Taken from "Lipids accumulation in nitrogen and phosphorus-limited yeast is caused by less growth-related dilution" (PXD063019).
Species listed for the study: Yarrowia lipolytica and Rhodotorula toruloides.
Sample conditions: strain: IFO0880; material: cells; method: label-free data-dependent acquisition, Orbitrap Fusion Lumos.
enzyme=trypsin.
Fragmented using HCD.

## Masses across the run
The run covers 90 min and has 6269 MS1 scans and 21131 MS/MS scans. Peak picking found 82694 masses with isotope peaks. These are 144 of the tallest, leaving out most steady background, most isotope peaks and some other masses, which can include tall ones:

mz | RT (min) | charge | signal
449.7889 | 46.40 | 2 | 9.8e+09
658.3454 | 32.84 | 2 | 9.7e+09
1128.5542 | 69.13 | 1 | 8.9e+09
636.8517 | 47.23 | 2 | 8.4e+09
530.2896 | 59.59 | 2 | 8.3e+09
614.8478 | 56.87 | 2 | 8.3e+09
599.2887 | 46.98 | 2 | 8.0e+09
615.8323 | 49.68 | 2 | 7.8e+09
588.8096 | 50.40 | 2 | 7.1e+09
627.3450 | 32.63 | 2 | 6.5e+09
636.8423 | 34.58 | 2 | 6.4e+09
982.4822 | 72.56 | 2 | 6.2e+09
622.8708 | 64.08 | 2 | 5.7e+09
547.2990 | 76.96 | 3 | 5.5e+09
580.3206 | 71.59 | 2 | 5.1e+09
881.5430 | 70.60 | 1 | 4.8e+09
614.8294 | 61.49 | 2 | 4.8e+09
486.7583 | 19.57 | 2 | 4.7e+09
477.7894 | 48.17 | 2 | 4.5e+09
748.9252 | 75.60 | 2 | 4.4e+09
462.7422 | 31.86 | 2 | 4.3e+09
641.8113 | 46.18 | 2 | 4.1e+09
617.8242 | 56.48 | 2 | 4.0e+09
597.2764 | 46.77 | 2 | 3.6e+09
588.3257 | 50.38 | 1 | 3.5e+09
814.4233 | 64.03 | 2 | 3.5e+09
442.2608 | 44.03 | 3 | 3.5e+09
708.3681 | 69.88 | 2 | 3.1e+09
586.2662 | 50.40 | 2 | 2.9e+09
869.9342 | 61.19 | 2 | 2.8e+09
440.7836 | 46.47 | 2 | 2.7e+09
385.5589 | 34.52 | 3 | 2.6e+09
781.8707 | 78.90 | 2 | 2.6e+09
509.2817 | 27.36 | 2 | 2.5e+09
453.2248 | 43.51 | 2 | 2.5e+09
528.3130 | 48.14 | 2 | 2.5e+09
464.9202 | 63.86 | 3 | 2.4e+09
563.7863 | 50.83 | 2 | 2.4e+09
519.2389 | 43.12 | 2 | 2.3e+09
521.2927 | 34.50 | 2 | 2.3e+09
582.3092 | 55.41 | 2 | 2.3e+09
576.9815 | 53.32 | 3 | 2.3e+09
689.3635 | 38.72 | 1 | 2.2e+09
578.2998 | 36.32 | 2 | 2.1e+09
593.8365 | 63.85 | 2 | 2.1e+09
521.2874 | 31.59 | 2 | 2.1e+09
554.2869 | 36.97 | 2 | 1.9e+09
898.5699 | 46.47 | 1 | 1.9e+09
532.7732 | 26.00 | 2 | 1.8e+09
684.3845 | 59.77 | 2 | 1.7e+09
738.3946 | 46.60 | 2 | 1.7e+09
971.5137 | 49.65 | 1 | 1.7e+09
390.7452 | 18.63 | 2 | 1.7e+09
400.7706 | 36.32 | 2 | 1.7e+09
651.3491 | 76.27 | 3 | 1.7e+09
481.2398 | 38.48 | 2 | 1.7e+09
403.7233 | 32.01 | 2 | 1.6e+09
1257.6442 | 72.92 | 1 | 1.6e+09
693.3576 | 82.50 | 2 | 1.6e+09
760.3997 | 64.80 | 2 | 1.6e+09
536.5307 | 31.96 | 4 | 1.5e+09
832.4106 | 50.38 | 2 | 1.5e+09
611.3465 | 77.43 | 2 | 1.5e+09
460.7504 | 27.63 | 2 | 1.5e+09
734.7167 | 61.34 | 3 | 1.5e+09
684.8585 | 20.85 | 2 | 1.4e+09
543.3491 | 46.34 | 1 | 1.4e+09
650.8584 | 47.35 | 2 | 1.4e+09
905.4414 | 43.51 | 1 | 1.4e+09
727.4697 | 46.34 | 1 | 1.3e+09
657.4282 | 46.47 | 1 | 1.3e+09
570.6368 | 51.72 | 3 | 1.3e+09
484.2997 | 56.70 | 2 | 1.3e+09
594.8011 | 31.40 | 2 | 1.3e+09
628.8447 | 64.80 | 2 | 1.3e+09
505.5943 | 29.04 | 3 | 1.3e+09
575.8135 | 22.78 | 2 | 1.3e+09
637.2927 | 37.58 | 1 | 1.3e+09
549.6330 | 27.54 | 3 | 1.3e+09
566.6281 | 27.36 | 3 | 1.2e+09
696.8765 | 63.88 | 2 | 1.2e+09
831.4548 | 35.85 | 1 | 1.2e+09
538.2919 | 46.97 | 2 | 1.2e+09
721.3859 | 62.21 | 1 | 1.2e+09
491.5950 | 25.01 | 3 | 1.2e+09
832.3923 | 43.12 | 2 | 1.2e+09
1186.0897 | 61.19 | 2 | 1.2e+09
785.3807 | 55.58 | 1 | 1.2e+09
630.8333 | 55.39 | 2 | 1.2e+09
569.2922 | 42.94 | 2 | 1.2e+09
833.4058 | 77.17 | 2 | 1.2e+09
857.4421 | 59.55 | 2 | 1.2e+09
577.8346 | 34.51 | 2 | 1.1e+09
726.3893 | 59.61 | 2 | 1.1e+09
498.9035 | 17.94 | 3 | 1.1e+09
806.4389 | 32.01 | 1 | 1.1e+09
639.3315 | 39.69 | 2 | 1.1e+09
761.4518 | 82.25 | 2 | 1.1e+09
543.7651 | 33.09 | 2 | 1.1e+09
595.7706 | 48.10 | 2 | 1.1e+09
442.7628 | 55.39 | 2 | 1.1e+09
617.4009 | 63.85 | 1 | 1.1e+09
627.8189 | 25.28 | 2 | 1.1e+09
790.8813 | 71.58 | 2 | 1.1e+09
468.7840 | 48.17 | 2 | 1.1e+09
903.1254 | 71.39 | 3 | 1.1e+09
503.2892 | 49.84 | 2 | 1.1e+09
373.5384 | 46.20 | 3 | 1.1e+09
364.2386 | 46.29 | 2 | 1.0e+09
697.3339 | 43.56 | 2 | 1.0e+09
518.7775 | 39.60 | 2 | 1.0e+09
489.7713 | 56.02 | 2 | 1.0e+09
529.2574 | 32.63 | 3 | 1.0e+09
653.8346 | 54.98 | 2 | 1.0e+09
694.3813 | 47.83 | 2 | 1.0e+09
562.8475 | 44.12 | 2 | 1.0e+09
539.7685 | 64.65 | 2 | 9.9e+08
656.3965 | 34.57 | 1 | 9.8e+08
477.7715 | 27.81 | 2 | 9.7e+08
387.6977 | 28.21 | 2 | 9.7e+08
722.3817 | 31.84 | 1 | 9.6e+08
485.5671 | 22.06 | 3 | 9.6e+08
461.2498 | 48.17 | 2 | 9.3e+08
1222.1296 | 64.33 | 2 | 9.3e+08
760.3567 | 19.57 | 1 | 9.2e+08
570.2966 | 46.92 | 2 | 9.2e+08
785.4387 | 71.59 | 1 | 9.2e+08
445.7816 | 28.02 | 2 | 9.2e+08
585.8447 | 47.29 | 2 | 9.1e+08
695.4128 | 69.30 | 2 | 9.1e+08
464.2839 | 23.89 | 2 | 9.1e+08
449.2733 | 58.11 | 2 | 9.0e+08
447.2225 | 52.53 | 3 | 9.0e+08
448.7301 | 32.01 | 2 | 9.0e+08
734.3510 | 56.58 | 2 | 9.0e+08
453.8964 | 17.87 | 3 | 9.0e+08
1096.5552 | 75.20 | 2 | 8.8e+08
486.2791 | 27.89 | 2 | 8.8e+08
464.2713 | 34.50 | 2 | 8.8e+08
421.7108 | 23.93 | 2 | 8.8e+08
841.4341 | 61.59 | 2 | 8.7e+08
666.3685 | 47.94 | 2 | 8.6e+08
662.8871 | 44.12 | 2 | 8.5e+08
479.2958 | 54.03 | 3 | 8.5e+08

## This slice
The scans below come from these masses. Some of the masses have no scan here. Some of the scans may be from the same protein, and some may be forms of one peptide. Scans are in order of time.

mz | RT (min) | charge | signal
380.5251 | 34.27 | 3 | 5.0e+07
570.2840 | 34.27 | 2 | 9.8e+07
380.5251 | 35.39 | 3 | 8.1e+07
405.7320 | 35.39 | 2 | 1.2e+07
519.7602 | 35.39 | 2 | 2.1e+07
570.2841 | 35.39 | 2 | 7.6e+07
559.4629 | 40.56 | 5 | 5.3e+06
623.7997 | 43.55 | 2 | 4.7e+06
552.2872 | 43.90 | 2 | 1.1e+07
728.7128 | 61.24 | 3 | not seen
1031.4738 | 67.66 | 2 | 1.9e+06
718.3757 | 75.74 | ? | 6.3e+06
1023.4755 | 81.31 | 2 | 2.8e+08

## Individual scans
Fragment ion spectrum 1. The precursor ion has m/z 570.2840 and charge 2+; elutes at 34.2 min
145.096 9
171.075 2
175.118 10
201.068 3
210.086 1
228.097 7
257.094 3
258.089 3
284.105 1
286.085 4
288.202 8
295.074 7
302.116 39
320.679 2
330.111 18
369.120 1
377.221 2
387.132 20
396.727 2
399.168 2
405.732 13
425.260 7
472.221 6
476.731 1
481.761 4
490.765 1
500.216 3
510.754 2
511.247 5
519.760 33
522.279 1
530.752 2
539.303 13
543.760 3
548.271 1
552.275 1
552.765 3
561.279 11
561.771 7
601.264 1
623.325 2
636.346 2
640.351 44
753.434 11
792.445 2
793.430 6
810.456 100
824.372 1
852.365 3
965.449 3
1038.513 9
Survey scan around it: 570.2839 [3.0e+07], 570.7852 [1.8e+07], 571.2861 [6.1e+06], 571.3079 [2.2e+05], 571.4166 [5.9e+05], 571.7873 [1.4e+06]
Peak assignments: 175.12 y1; 258.09 C[Nethylmaleimide]G-CO internal; 286.09 C[Nethylmaleimide]G internal; 288.20 y2; 302.12 a2; 320.68 y5(2+); 330.11 b2; 369.12 b3-H2O; 377.22 y6(2+); 387.13 b3; 396.73 y7-H2O(2+); 399.17 C[Nethylmaleimide]GL internal; 405.73 y7(2+); 425.26 y3; 472.22 a4; 500.22 b4; 510.75 y8-H2O(2+); 511.25 y8-NH3(2+); 519.76 y8(2+); 522.28 y4-NH3; 539.30 y4; 561.28 precursor-H2O(2+); 561.77 precursor-NH3(2+); 601.26 b5; 623.33 y5-NH3; 640.35 y5; 753.43 y6; 792.45 y7-H2O; 793.43 y7-NH3; 810.46 y7; 824.37 a7; 852.37 b7; 965.45 b8; 1038.51 y8
Putative peptide: TC[Nethylmaleimide]GLTNHIR
Confidence in the match: 0.99
Alternatives: nothing close
Protein: GDP-mannose 4,6 dehydratase (AAT19DRAFT_10989, A0A2S9ZYL1)

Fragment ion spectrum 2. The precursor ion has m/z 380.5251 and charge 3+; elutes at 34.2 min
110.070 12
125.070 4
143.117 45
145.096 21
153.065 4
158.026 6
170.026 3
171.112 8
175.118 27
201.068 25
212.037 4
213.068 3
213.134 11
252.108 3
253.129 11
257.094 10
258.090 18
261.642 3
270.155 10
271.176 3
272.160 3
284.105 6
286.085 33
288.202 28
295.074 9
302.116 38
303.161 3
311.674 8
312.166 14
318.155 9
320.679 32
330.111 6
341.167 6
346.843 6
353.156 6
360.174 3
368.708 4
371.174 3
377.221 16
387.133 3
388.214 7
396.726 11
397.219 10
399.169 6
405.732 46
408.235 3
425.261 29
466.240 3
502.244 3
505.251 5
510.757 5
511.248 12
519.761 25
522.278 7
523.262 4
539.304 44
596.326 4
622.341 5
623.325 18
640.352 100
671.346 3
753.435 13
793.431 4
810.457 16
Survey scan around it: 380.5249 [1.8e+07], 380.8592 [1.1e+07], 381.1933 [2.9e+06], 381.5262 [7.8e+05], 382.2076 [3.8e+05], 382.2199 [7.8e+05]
The same neutral mass as scan 1, in a different charge state and at about the same time. Recurring here: that scan's y4, y5, y5(2+), y6, y6(2+), y7, y7(2+) and y8(2+).
Peak assignments: 110.07 imm(H); 143.12 GL-CO internal; 171.11 GL internal; 175.12 y1; 213.13 y3(2+); 252.11 NH internal; 258.09 C[Nethylmaleimide]G-CO internal; 261.64 y4-NH3(2+); 270.16 y4(2+); 271.18 y2-NH3; 272.16 GLT internal; 286.09 C[Nethylmaleimide]G internal; 288.20 y2; 302.12 a2; 311.67 y5-H2O(2+); 312.17 y5-NH3(2+); 320.68 y5(2+); 330.11 b2; 346.84 y8(3+); 353.16 TNH internal; 368.71 y6-NH3(2+); 377.22 y6(2+); 387.13 b3; 396.73 y7-H2O(2+); 397.22 y7-NH3(2+); 399.17 C[Nethylmaleimide]GL internal; 405.73 y7(2+); 408.24 y3-NH3; 425.26 y3; 466.24 LTNH internal; 510.76 y8-H2O(2+); 511.25 y8-NH3(2+); 519.76 y8(2+); 522.28 y4-NH3; 539.30 y4; 622.34 y5-H2O; 623.33 y5-NH3; 640.35 y5; 753.44 y6; 793.43 y7-NH3; 810.46 y7
Putative peptide: TC[Nethylmaleimide]GLTNHIR
Confidence in the match: 0.99
Alternatives: nothing close
Protein: GDP-mannose 4,6 dehydratase (AAT19DRAFT_10989, A0A2S9ZYL1)

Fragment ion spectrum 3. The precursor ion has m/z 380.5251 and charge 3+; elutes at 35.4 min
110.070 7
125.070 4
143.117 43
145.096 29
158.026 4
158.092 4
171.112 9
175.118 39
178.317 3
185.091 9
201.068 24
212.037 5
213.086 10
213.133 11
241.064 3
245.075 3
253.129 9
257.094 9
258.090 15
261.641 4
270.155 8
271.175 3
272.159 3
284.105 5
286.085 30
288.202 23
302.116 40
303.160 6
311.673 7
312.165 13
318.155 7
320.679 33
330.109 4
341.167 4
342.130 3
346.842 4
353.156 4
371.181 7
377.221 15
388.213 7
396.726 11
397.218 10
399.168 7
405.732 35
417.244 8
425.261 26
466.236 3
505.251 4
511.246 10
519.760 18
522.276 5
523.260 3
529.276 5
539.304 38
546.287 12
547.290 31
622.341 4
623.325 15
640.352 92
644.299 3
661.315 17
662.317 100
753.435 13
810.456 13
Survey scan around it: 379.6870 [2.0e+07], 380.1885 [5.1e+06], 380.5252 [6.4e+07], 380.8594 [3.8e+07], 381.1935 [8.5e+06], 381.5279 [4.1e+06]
Same precursor as scan 2. Recurring here: that scan's y5, y5(2+), y6, y6(2+), y7, y7(2+), y8(2+) and y8(3+).
Peak assignments: 110.07 imm(H); 143.12 GL-CO internal; 158.09 y1-NH3; 171.11 GL internal; 175.12 y1; 213.13 y3(2+); 258.09 C[Nethylmaleimide]G-CO internal; 261.64 y4-NH3(2+); 270.16 y4(2+); 271.18 y2-NH3; 272.16 GLT internal; 286.09 C[Nethylmaleimide]G internal; 288.20 y2; 302.12 a2; 311.67 y5-H2O(2+); 312.17 y5-NH3(2+); 320.68 y5(2+); 330.11 b2; 346.84 y8(3+); 353.16 TNH internal; 377.22 y6(2+); 396.73 y7-H2O(2+); 397.22 y7-NH3(2+); 399.17 C[Nethylmaleimide]GL internal; 405.73 y7(2+); 425.26 y3; 466.24 LTNH internal; 511.25 y8-NH3(2+); 519.76 y8(2+); 522.28 y4-NH3; 539.30 y4; 622.34 y5-H2O; 623.33 y5-NH3; 640.35 y5; 753.44 y6; 810.46 y7
Putative peptide: TC[Nethylmaleimide]GLTNHIR
Confidence in the match: 0.99
Alternatives: nothing close
Protein: GDP-mannose 4,6 dehydratase (AAT19DRAFT_10989, A0A2S9ZYL1)

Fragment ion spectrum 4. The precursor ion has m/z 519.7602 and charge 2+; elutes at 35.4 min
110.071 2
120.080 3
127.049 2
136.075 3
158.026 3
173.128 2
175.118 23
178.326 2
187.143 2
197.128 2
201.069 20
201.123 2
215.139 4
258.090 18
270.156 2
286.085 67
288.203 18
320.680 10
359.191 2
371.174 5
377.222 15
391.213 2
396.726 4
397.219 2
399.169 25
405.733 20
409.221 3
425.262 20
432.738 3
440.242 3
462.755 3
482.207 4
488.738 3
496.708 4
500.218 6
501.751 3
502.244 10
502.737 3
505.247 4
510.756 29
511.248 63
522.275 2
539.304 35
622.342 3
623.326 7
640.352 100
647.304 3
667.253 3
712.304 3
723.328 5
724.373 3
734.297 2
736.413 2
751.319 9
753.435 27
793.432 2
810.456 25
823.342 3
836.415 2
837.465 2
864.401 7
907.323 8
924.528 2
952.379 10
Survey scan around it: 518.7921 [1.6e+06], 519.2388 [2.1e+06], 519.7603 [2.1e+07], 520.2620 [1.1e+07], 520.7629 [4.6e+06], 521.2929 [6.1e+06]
Relative to scan 1, the neutral mass is about 101.05 Da lighter. The peaks in common include scan 1's y3, y4, y5, y5(2+), y6, y6(2+), y7 and y7(2+). Moved by the same mass: that scan's b3 to 286.09 (b2 here), b4 to 399.17 (b3 here), b5 to 500.22 (b4 here), b7 to 751.32 (b6 here), b8 to 864.40 (b7 here).
Peak assignments: 110.07 imm(H); 175.12 y1; 187.14 LT-CO internal; 197.13 LT-H2O internal; 201.07 a1; 215.14 LT internal; 258.09 a2; 270.16 y4(2+); 286.09 b2; 288.20 y2; 320.68 y5(2+); 371.17 a3; 377.22 y6(2+); 396.73 y7-H2O(2+); 397.22 y7-NH3(2+); 399.17 b3; 405.73 y7(2+); 425.26 y3; 482.21 b4-H2O; 500.22 b4; 510.76 precursor-H2O(2+); 511.25 precursor-NH3(2+); 522.28 y4-NH3; 539.30 y4; 622.34 y5-H2O; 623.33 y5-NH3; 640.35 y5; 723.33 a6; 734.30 b6-NH3; 736.41 y6-NH3; 751.32 b6; 753.44 y6; 793.43 y7-NH3; 810.46 y7; 864.40 b7
Putative peptide: C[Nethylmaleimide]GLTNHIR
Confidence in the match: 0.99
Alternatives: nothing close
Protein: GDP-mannose 4,6 dehydratase (AAT19DRAFT_10989, A0A2S9ZYL1)

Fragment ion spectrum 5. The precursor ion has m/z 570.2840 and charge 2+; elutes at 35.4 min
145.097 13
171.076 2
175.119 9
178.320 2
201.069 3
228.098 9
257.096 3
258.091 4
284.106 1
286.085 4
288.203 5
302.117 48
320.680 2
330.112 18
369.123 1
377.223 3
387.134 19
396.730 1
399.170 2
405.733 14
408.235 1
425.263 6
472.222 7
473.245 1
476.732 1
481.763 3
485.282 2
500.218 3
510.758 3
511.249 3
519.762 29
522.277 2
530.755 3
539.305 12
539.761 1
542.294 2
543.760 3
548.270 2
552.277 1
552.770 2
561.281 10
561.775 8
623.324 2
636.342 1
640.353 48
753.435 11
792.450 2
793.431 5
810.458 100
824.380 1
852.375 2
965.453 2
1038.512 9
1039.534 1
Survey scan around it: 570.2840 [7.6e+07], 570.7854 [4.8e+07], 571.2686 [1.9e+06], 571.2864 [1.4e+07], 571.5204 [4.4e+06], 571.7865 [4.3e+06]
Same precursor as scan 1. The peaks in common include that scan's y5, y5(2+), y6, y6(2+), y7, y7(2+), y8 and y8(2+).
Peak assignments: 175.12 y1; 258.09 C[Nethylmaleimide]G-CO internal; 286.09 C[Nethylmaleimide]G internal; 288.20 y2; 302.12 a2; 320.68 y5(2+); 330.11 b2; 369.12 b3-H2O; 377.22 y6(2+); 387.13 b3; 396.73 y7-H2O(2+); 399.17 C[Nethylmaleimide]GL internal; 405.73 y7(2+); 408.24 y3-NH3; 425.26 y3; 472.22 a4; 500.22 b4; 510.76 y8-H2O(2+); 511.25 y8-NH3(2+); 519.76 y8(2+); 522.28 y4-NH3; 539.31 y4; 561.28 precursor-H2O(2+); 561.78 precursor-NH3(2+); 623.32 y5-NH3; 640.35 y5; 753.44 y6; 792.45 y7-H2O; 793.43 y7-NH3; 810.46 y7; 852.38 b7; 965.45 b8; 1038.51 y8
Putative peptide: TC[Nethylmaleimide]GLTNHIR
Confidence in the match: 0.99
Alternatives: nothing close
Protein: GDP-mannose 4,6 dehydratase (AAT19DRAFT_10989, A0A2S9ZYL1)

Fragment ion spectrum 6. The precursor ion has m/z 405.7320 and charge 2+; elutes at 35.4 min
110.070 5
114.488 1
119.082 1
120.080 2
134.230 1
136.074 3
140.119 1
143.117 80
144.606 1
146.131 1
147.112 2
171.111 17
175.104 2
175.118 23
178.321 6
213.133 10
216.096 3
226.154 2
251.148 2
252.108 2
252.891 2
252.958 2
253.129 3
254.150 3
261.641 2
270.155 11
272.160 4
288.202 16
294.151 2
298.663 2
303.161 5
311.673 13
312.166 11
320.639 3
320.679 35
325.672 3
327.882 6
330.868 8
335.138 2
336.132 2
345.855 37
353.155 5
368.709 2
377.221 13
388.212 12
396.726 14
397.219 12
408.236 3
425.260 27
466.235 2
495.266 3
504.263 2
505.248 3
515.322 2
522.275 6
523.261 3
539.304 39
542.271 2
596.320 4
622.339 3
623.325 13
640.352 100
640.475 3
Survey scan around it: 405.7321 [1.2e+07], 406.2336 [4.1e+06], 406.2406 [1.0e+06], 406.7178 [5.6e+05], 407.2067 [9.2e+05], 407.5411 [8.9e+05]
Compared with scan 4, this peptide measures about 228.06 Da lighter. The two peak together, so the shorter may have broken off the longer in the ion source. Recurring here: that scan's y1, y2, y3, y4, y4(2+), y5, y5(2+) and y6(2+). Shifted by that mass: scan 4's b3 to 171.11 (b2 here), b4 to 272.16 (b3 here), b6 to 523.26 (b5 here).
Peak assignments: 110.07 imm(H); 143.12 a2; 171.11 b2; 175.12 y1; 216.10 TN internal; 251.15 HI internal; 252.11 NH internal; 253.13 b5-H2O(2+); 254.15 b3-H2O; 261.64 y4-NH3(2+); 270.16 y4(2+); 272.16 b3; 288.20 y2; 311.67 y5-H2O(2+); 312.17 y5-NH3(2+); 320.68 y5(2+); 353.16 TNH internal; 368.71 y6-NH3(2+); 377.22 y6(2+); 396.73 precursor-H2O(2+); 397.22 precursor-NH3(2+); 408.24 y3-NH3; 425.26 y3; 495.27 a5; 505.25 b5-H2O; 522.28 y4-NH3; 523.26 b5; 539.30 y4; 622.34 y5-H2O; 623.33 y5-NH3; 640.35 y5
Putative peptide: GLTNHIR
Confidence in the match: 0.99
Alternatives: nothing close
Protein: GDP-mannose 4,6 dehydratase (AAT19DRAFT_10989, A0A2S9ZYL1)

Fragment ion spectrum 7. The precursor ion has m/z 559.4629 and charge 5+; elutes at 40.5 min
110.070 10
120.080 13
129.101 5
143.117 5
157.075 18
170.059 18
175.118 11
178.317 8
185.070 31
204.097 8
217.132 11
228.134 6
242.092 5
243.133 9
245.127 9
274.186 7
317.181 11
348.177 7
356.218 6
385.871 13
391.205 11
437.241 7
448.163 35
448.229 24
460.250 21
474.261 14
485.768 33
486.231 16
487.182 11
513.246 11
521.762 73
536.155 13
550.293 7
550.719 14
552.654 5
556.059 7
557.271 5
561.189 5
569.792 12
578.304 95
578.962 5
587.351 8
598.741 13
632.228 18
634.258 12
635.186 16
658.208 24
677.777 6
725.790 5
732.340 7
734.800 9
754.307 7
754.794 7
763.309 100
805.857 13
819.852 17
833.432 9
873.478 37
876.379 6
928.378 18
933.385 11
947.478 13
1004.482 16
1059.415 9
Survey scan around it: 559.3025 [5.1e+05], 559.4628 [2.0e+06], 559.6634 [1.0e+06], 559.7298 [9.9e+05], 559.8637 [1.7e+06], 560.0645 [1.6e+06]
Peak assignments: 110.07 imm(H); 120.08 imm(F); 175.12 y1; 348.18 y8(3+); 385.87 y9(3+); 391.21 y6(2+); 448.23 y7(2+); 513.25 y8-NH3(2+); 521.76 y8(2+); 556.06 precursor-NH3(5+); 569.79 y9-NH3(2+); 578.30 y9(2+); 578.96 y15(3+); 598.74 b9(2+); 634.26 b10(2+); 677.78 b11(2+); 725.79 b12-H2O(2+); 734.80 b12(2+); 754.31 b13-H2O(2+); 754.79 b13-NH3(2+); 763.31 b13(2+); 819.85 b14(2+); 928.38 b7; 1059.42 b8
Putative peptide: NYRESYDMHASNGILFNHESPRR
Confidence in the match: 0.99
Alternatives: nothing close
Protein: GDP-mannose 4,6 dehydratase (AAT19DRAFT_10989, A0A2S9ZYL1)

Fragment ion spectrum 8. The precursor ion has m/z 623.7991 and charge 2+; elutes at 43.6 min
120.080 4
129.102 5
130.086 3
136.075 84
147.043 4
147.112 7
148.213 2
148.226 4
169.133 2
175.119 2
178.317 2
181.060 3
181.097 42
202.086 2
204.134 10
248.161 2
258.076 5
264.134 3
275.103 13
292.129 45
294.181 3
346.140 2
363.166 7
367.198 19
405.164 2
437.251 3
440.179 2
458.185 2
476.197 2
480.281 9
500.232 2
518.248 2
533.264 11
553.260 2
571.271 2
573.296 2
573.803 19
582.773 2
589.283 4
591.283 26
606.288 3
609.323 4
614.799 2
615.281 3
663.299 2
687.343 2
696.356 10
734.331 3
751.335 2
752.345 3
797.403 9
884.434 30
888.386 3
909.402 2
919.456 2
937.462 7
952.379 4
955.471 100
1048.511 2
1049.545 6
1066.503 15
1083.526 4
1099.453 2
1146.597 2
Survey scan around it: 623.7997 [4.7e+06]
Peak assignments: 129.10 y1-H2O; 130.09 y1-NH3; 136.08 imm(Y); 147.11 y1; 204.13 y2; 264.13 a2; 275.10 b2-NH3; 292.13 b2; 346.14 b3-NH3; 363.17 b3; 367.20 y3; 405.16 STSE internal; 480.28 y4; 533.26 y10-H2O(2+); 609.32 y5; 614.80 precursor-H2O(2+); 615.28 precursor-NH3(2+); 696.36 y6; 797.40 y7; 884.43 y8; 937.46 y9-H2O; 955.47 y9; 1066.50 y10-NH3; 1083.53 y10
Putative peptide: YQASTSELYGK
Confidence in the match: 0.99
Alternatives: nothing close
Protein: GDP-mannose 4,6 dehydratase (AAT19DRAFT_10989, A0A2S9ZYL1)

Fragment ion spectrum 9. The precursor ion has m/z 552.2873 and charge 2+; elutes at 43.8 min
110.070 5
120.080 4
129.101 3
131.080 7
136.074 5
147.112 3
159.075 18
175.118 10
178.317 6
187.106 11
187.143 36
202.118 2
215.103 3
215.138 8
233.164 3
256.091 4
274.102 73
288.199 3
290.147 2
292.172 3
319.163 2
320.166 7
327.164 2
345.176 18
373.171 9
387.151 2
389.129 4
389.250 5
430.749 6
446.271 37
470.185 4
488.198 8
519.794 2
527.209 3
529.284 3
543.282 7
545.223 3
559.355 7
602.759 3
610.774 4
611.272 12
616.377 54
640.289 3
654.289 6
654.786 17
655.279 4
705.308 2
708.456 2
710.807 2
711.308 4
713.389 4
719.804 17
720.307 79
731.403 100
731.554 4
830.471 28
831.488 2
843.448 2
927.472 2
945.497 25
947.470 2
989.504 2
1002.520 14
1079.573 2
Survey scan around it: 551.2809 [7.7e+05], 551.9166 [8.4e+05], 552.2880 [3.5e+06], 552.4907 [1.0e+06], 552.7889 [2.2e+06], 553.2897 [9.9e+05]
Peak assignments: 131.08 a2; 159.08 b2; 175.12 y1; 187.11 DV-CO internal; 187.14 TL-CO internal; 215.10 DV internal; 215.14 TL internal; 256.09 b3-H2O; 274.10 b3; 288.20 y2; 345.18 a4; 373.17 b4; 387.15 GDVD internal; 389.25 y3; 446.27 y4; 470.19 b5-H2O; 488.20 b5; 527.21 b6-H2O; 543.28 precursor-H2O(2+); 545.22 b6; 559.36 y5; 616.38 y6; 640.29 b7-H2O; 713.39 y7-H2O; 731.40 y7; 830.47 y8; 945.50 y9; 1002.52 y10
Putative peptide: TGDVDGLGTLR
Confidence in the match: 0.99
Alternatives: nothing close
Protein: GDP-mannose 4,6 dehydratase (AAT19DRAFT_10989, A0A2S9ZYL1)

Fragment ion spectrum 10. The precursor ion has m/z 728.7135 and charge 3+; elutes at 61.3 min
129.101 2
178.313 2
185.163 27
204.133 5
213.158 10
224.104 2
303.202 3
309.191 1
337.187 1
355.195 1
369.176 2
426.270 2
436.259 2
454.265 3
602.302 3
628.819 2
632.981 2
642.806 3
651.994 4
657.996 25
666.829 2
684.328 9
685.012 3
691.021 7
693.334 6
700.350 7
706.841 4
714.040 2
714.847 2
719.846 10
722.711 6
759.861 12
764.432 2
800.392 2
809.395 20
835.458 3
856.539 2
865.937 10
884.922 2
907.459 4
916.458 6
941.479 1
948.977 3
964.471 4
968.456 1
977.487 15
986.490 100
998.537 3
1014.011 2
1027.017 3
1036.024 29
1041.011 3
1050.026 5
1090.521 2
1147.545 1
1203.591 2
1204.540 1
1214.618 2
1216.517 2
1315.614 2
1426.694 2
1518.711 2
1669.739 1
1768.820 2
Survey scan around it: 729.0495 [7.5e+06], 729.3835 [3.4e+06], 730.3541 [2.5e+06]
Peak assignments: 129.10 y1-H2O; 185.16 a2; 204.13 y2; 213.16 b2; 303.20 y3; 355.20 GT[Dehydrated]TI internal; 426.27 a5; 436.26 b5-H2O; 454.27 b5; 602.30 y11(2+); 658.00 y18(3+); 666.83 y12(2+); 691.02 y19(3+); 722.71 precursor-H2O(3+); 759.86 y13(2+); 800.39 y14-H2O(2+); 809.40 y14(2+); 865.94 y15(2+); 907.46 y16-H2O(2+); 916.46 y16(2+); 941.48 b17(2+); 948.98 y17-H2O(2+); 977.49 y18-H2O(2+); 986.49 y18(2+); 1027.02 y19-H2O(2+); 1036.02 y19(2+); 1203.59 y11; 1315.61 y12-NH3; 1518.71 y13
Putative peptide: IVGT[Dehydrated]TIVWEGERDTVNEVGK
Confidence in the match: 0.45
Alternatives: IVGTT[Dehydrated]IVWEGERDTVNEVGK 0.45
The site of the modification is ambiguous.
Protein: GDP-mannose 4,6 dehydratase (AAT19DRAFT_10989, A0A2S9ZYL1)

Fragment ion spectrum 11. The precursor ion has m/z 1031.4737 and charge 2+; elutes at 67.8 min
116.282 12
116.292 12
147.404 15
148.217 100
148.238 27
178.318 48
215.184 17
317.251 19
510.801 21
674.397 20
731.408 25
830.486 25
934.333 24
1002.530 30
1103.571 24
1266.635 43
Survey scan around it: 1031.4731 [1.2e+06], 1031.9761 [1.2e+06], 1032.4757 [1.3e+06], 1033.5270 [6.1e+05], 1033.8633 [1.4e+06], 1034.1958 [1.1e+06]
Compared with scan 9, this peptide measures about 958.37 Da heavier. The peaks in common include scan 9's y7, y8 and y10.
Peak assignments: 731.41 y7; 830.49 y8; 1002.53 y10; 1103.57 y11; 1266.64 y12
Putative peptide: VSFDM[Oxidation]AEYTGDVDGLGTLR
Confidence in the match: 0.90
Alternatives: nothing close
Protein: GDP-mannose 4,6 dehydratase (AAT19DRAFT_10989, A0A2S9ZYL1)

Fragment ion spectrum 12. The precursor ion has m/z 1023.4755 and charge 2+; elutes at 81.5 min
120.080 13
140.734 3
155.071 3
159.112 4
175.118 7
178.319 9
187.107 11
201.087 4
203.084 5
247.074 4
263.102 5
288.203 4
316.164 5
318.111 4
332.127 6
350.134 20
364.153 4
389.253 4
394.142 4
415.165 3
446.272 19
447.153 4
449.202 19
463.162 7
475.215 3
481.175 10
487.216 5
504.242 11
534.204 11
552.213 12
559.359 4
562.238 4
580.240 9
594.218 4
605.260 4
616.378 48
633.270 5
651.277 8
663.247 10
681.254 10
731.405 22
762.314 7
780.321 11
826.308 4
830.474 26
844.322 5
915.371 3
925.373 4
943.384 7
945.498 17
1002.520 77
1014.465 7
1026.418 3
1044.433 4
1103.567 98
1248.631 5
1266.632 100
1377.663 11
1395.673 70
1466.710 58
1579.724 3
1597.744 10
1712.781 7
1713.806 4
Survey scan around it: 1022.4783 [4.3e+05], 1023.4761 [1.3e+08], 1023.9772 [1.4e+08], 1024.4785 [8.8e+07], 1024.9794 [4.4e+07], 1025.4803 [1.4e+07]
Against scan 11, this peptide measures about 16.00 Da lighter. The peaks in common include scan 11's y7, y8, y10, y11 and y12.
Peak assignments: 120.08 imm(F); 159.11 a2; 175.12 y1; 187.11 b2; 201.09 AE internal; 203.08 MA internal; 247.07 DM internal; 263.10 FD internal; 288.20 y2; 316.16 b3-H2O; 318.11 DMA internal; 332.13 MAE internal; 350.13 SFD internal; 364.15 AEY internal; 389.25 y3; 394.14 FDM internal; 446.27 y4; 447.15 DMAE internal; 449.20 b4; 481.18 SFDM internal; 559.36 y5; 562.24 b5-H2O; 580.24 b5; 616.38 y6; 633.27 b6-H2O; 651.28 b6; 731.41 y7; 762.31 b7-H2O; 780.32 b7; 830.47 y8; 925.37 b8-H2O; 943.38 b8; 945.50 y9; 1002.52 y10; 1014.47 precursor-H2O(2+); 1026.42 b9-H2O; 1044.43 b9; 1103.57 y11; 1248.63 y12-H2O; 1266.63 y12; 1377.66 y13-H2O; 1395.67 y13; 1466.71 y14; 1579.72 y15-H2O; 1597.74 y15; 1712.78 y16
Putative peptide: VSFDMAEYTGDVDGLGTLR
Confidence in the match: 0.99
Alternatives: nothing close
Protein: GDP-mannose 4,6 dehydratase (AAT19DRAFT_10989, A0A2S9ZYL1)

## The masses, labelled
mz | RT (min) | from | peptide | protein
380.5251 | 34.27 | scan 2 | TC[Nethylmaleimide]GLTNHIR | GDP-mannose 4,6 dehydratase (A0A2S9ZYL1)
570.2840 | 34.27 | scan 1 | TC[Nethylmaleimide]GLTNHIR | GDP-mannose 4,6 dehydratase (A0A2S9ZYL1)
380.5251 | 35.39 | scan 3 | TC[Nethylmaleimide]GLTNHIR | GDP-mannose 4,6 dehydratase (A0A2S9ZYL1)
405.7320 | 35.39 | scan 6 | GLTNHIR | GDP-mannose 4,6 dehydratase (A0A2S9ZYL1)
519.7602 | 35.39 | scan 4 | C[Nethylmaleimide]GLTNHIR | GDP-mannose 4,6 dehydratase (A0A2S9ZYL1)
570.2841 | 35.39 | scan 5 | TC[Nethylmaleimide]GLTNHIR | GDP-mannose 4,6 dehydratase (A0A2S9ZYL1)
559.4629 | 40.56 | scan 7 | NYRESYDMHASNGILFNHESPRR | GDP-mannose 4,6 dehydratase (A0A2S9ZYL1)
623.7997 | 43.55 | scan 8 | YQASTSELYGK | GDP-mannose 4,6 dehydratase (A0A2S9ZYL1)
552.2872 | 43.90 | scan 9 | TGDVDGLGTLR | GDP-mannose 4,6 dehydratase (A0A2S9ZYL1)
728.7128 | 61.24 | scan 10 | IVGT[Dehydrated]TIVWEGERDTVNEVGK (site uncertain) | GDP-mannose 4,6 dehydratase (A0A2S9ZYL1)
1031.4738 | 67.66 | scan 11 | VSFDM[Oxidation]AEYTGDVDGLGTLR | GDP-mannose 4,6 dehydratase (A0A2S9ZYL1)
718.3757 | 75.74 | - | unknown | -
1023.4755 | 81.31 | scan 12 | VSFDMAEYTGDVDGLGTLR | GDP-mannose 4,6 dehydratase (A0A2S9ZYL1)

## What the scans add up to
- Scans 1, 2, 3, 4, 5, 6, 7, 8, 9, 10, 11 and 12: 8 peptides of GDP-mannose 4,6 dehydratase (AAT19DRAFT_10989, A0A2S9ZYL1). These scans cover residues 129-147, 154-162, 164-174, 205-227 and 304-323 of its 393 residues.